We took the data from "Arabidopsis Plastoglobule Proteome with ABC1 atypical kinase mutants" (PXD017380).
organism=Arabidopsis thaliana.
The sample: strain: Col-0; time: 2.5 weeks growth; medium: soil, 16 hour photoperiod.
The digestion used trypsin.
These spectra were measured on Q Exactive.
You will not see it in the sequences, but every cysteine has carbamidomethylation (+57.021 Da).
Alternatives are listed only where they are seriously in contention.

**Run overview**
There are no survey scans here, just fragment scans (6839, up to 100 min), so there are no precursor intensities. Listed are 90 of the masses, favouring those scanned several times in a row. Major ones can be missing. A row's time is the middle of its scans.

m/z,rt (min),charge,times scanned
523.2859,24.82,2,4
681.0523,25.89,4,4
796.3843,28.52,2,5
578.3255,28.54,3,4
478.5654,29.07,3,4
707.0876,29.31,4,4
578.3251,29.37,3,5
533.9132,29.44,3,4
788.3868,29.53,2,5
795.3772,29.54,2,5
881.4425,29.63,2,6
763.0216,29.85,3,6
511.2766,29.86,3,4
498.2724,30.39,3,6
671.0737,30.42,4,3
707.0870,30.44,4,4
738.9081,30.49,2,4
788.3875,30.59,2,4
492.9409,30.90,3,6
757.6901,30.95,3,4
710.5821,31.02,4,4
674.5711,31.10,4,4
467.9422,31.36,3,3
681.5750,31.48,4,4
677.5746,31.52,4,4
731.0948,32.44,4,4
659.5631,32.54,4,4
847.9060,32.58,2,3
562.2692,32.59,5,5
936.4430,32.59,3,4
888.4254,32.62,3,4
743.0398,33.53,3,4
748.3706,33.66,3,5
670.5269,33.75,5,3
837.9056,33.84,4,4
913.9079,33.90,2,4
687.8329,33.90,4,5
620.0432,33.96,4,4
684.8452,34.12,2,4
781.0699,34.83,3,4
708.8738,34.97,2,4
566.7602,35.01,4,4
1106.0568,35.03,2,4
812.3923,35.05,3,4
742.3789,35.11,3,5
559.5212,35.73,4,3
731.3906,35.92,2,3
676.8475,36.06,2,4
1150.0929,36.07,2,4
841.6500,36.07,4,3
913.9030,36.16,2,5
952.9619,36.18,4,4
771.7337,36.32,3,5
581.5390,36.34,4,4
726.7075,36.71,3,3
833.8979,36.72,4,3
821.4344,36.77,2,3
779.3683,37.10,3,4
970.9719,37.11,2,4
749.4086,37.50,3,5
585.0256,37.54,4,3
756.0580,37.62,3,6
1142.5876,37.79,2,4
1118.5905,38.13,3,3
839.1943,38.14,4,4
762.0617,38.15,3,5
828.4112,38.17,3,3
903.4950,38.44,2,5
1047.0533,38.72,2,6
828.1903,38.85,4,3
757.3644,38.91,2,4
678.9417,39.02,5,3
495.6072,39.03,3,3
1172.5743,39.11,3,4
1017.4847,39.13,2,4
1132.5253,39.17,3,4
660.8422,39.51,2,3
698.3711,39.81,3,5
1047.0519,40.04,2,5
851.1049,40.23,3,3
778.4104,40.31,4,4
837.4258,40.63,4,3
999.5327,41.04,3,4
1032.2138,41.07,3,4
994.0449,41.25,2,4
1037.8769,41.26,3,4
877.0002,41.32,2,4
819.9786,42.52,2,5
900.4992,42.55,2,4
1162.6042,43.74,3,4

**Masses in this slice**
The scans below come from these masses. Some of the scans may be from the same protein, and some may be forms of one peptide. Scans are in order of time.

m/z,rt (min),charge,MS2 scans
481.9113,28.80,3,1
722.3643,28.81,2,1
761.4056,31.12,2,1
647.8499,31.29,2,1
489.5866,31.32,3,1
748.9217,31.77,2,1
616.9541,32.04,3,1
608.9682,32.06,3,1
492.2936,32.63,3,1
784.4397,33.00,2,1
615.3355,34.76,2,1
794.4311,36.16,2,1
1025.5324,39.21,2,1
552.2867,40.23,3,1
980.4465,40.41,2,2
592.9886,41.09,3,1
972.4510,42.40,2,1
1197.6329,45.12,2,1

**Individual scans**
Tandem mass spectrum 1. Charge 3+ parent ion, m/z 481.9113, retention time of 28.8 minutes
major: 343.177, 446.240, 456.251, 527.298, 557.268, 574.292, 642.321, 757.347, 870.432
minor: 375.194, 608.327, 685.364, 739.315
Peak assignments:
b7	757.347
y4	446.240
y5	574.292
b6	642.321
b4	456.251
y5-NH3	557.268
b5	527.298
b3	343.177
b8	870.432
y3	375.194
Shortlist:
* RADLADDLQAEAR (prob. 99%)

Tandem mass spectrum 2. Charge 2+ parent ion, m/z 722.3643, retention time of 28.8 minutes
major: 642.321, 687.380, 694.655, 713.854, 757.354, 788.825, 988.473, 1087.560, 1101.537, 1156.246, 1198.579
Peak assignments:
b11	1198.579
y6	687.380
p-NH3++	713.854
y10	1101.537
b7	757.354
b6	642.321
y9	988.473
Shortlist:
* RADLADDLQAEAR (prob. 90%)

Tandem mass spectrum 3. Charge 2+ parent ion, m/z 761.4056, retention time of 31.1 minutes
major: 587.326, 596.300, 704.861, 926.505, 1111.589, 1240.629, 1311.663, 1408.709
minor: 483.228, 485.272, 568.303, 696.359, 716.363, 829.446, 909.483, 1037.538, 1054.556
Peak assignments:
y9	926.505
y11	1111.589
y13	1311.663
y14++	704.861
y12	1240.629
y14	1408.709
b6	596.300
y6	587.326
y10	1054.556
y14-NH3++	696.359
y8	829.446
y7	716.363
y10-NH3	1037.538
y9-NH3	909.483
Shortlist:
* LPAEGQPLEGLQGGR (prob. 99%)

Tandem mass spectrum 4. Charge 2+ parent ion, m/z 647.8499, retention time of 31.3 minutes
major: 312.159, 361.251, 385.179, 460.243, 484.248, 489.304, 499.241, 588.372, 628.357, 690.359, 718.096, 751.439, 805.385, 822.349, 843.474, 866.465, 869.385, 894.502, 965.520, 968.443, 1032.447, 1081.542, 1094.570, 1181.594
Peak assignments:
y10	1181.594
y7	866.465
y8	965.520
y5	588.372
b3-H2O	312.159
y9	1094.570
y6	751.439
y3	361.251
y4	489.304
Shortlist:
* ISEVDYVQTIK (prob. 99%)

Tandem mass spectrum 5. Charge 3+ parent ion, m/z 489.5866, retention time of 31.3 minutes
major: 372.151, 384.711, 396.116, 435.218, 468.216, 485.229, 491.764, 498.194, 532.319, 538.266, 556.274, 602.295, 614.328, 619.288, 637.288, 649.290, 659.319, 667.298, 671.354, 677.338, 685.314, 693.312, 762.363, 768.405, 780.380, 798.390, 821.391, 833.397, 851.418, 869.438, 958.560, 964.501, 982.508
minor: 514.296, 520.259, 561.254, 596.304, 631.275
Peak assignments:
y6-H2O	667.298
y8-H2O	851.418
y8	869.438
y7-H2O	780.380
y5	532.319
internal NEQ	372.151
y9	982.508
y9-H2O	964.501
y12++	677.338
b4	485.229
y7	798.390
y8++	435.218
y9++	491.764
b4-NH3	468.216
y6	685.314
y5-H2O	514.296
Shortlist:
* LNEQLAIESQGLK + an aluminium ion in place of three protons (+23.958 Da) (site open) (prob. 90%)

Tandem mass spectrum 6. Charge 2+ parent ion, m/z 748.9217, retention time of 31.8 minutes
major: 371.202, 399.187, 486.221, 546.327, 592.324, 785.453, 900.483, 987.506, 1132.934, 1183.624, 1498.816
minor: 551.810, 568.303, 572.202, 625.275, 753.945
Peak assignments:
y8	785.453
y10	987.506
y12	1183.624
y12++	592.324
y9	900.483
internal PVSD	399.187
y5	546.327
Shortlist:
* ILSPVSDPAASIAQK (prob. 90%)

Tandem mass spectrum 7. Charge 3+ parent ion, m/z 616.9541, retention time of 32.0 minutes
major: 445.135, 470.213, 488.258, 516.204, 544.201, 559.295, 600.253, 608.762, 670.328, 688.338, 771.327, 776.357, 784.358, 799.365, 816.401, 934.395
Peak assignments:
y6-H2O	670.328
y5	559.295
b6	771.327
y6	688.338
y7	816.401
b7	934.395
y4	488.258
y7-NH3	799.365
b4	544.201
a4	516.204
Shortlist:
* VYQELNYVQEAQNAR + an aluminium ion in place of three protons (+23.958 Da) (site open) (prob. 90%)

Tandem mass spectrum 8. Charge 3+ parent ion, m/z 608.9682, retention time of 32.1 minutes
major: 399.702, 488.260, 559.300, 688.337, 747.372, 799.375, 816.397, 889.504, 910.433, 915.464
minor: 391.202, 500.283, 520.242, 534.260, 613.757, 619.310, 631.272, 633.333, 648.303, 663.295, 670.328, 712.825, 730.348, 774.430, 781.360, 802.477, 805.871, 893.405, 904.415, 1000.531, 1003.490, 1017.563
Relative to scan 7, this peptide measures about 23.96 Da lighter. The peaks in common include that scan's y4, y5, y6 and y7. Shifted by that mass: that scan's b4 to 520.242, b6 to 747.372, b7 to 910.433.
Peak assignments:
y7	816.397
y6	688.337
y5	559.300
y7-NH3	799.375
b7	910.433
y8	915.464
b6	747.372
y4	488.260
y7-H2O++	399.702
b4	520.242
b3	391.202
b6-NH3	730.348
b7-NH3	893.405
b5	633.333
y6-H2O	670.328
internal YQEL	534.260
Shortlist:
* VYQELNYVQEAQNAR (prob. 99%)

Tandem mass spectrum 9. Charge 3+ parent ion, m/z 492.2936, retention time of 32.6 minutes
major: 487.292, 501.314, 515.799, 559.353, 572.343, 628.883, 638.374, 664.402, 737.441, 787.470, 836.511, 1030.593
Peak assignments:
y6	737.441
y7	836.511
y9++	515.799
y10++	572.343
y5	638.374
y9	1030.593
y8++	487.292
y11++	628.883
y12++	664.402
y4	501.314
Shortlist:
* FAIIGHVVHLVNR (prob. 99%)

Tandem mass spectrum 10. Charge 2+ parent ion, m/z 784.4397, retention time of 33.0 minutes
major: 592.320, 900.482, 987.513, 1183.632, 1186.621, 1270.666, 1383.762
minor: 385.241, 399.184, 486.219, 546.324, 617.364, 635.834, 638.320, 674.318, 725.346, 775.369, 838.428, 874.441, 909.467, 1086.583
Compared with scan 6, this peptide measures about 71.04 Da heavier. Shared peaks include scan 6's y5, y9, y10, y12 and y12++.
Peak assignments:
y12	1183.632
y10	987.513
y12++	592.320
y13	1270.666
y14	1383.762
y9	900.482
b4	385.241
y13++	635.834
y11	1086.583
y5	546.324
y6	617.364
Shortlist:
* AILSPVSDPAASIAQK (prob. 99%)

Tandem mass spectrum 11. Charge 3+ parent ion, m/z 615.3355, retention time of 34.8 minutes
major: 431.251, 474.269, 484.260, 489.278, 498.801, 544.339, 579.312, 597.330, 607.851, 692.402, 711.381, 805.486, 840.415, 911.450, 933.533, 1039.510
Peak assignments:
y6	692.402
b7	711.381
y7	805.486
b8	840.415
b9	911.450
b10	1039.510
y8	933.533
b5	484.260
y5	579.312
b6	597.330
Shortlist:
* KPGSNLNEAQIIDFVAK (prob. 99%)

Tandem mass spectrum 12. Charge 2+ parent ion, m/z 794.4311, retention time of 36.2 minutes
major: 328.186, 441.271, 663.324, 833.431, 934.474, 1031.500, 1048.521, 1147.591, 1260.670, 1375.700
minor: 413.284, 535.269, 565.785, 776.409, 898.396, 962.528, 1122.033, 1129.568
Peak assignments:
y9	1048.521
y10	1147.591
y12	1375.700
b3	328.186
y7	833.431
y9-NH3	1031.500
y8	934.474
y11	1260.670
b4	441.271
y5	663.324
y4	535.269
y6	776.409
y10-NH3++	565.785
Shortlist:
* VLDLVNTGIQCSLR (prob. 99%)

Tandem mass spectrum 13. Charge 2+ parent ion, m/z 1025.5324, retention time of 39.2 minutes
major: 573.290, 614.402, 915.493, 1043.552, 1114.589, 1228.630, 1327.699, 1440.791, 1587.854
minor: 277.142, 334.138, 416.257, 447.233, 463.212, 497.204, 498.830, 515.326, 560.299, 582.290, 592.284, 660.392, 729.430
Peak assignments:
y12	1228.630
y13	1327.699
y14	1440.791
y9	915.493
y11	1114.589
y10	1043.552
y15	1587.854
y6	614.402
internal GEF	334.138
internal YGEF	497.204
y5	515.326
y7	729.430
y4	416.257
b5-H2O	592.284
Shortlist:
* LYGEFLVNAQGEDVVAGIR (prob. 99%)

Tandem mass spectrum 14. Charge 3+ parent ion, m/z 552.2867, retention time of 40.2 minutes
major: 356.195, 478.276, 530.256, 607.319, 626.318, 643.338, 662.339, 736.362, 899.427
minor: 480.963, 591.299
Peak assignments:
y7	899.427
y6	736.362
y5	607.319
y4	478.276
b6	643.338
internal LQN	356.195
b5	530.256
b6-NH3	626.318
Shortlist:
* SSLQNLLYEEGVFR (prob. 90%)

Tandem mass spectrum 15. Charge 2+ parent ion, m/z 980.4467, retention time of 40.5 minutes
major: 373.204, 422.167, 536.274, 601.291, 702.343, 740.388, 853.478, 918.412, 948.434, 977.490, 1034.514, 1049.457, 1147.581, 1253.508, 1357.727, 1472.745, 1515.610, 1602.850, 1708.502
Peak assignments:
y13	1515.610
y11	1253.508
y8	918.412
y9	1049.457
y5	601.291
y6	702.343
Shortlist:
* LAFLDFGM(+15.99)MSETPEEAR (prob. 85%)

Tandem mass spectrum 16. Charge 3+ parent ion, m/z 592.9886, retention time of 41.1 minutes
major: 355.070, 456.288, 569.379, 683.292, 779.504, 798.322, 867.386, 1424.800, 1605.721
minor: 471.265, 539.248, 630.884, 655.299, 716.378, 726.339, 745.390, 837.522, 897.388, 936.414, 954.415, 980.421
Peak assignments:
y4	456.288
y7	779.504
y5	569.379
b7	798.322
b6	683.292
b9-H2O	980.421
b8	897.388
a6	655.299
Shortlist:
* FLSPDVDVTPIIPALR with an aluminium ion in place of three protons (+23.958 Da) (unlocalised) (prob. 40%)

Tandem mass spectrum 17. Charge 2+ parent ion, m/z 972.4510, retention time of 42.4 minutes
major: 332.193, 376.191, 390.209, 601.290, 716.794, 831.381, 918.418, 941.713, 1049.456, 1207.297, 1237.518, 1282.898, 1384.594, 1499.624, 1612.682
Against scan 15, the neutral mass is about 15.99 Da lighter. Shared peaks include scan 15's y5, y8 and y9. Shifted by that mass: that scan's y11 to 1237.518, y13 to 1499.624.
Peak assignments:
y11	1237.518
y12	1384.594
y13	1499.624
y9	1049.456
y8	918.418
y14	1612.682
y5	601.290
b3	332.193
y7	831.381
Shortlist:
* LAFLDFGMMSETPEEAR (prob. 99%)

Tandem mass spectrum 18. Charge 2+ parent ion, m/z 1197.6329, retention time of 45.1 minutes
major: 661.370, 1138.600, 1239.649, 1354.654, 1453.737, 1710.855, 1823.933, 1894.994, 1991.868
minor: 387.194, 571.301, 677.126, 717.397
Peak assignments:
y15	1710.855
y17	1894.994
y16	1823.933
y12	1453.737
y11	1354.654
y5	661.370
y9	1138.600
y10	1239.649
b6	571.301
b4	387.194
Shortlist:
* VSEAIALGTVVDTYNSLPEFLR (prob. 90%)

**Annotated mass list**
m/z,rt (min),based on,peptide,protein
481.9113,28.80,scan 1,RADLADDLQAEAR,ABC1K3
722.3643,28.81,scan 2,RADLADDLQAEAR,ABC1K3
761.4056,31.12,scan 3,LPAEGQPLEGLQGGR,Prolyl endopeptidase (A0A5S9WNP3)
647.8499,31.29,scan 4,ISEVDYVQTIK,MS3
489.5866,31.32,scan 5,"LNEQLAIESQGLK, carrying an aluminium ion in place of three protons (+23.958 Da) at an undetermined site",ABC1K3
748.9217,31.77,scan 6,ILSPVSDPAASIAQK,PPDK
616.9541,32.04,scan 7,"VYQELNYVQEAQNAR, carrying an aluminium ion in place of three protons (+23.958 Da) at an undetermined site",ABC1K3
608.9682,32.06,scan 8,VYQELNYVQEAQNAR,ABC1K3
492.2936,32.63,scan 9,FAIIGHVVHLVNR,ABC1K3
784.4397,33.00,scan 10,AILSPVSDPAASIAQK,PPDK
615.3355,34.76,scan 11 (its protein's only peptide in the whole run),KPGSNLNEAQIIDFVAK,4CLL9 (rests on one peptide)
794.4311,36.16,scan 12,VLDLVNTGIQCSLR,ABC1K3
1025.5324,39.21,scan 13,LYGEFLVNAQGEDVVAGIR,PPDK
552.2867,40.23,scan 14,SSLQNLLYEEGVFR,At1g71810
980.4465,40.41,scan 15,LAFLDFGM(+15.99)MSETPEEAR,ABC1K3
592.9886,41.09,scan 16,FLSPDVDVTPIIPALR with an aluminium ion in place of three protons (+23.958 Da); the site is not settled (only a guess),"ABC1K3, if the peptide is right"
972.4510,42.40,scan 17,LAFLDFGMMSETPEEAR,ABC1K3
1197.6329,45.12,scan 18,VSEAIALGTVVDTYNSLPEFLR,ABC1K3

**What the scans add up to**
- Scans 1, 2, 5, 7, 8, 9, 12, 15, 17 and 18: 7 peptides of Protein ACTIVITY OF BC1 COMPLEX KINASE 3, chloroplastic (ABC1K3, Q9MA15). These scans cover residues 73-85, 291-305, 342-368, 393-422 and 596-617 of its 711 residues. Scan 16 may belong here too.
- Scans 6, 10 and 13: 3 peptides of Pyruvate, phosphate dikinase 1, chloroplastic (PPDK, O23404). These scans cover residues 76-91 and 358-376 of its 963 residues.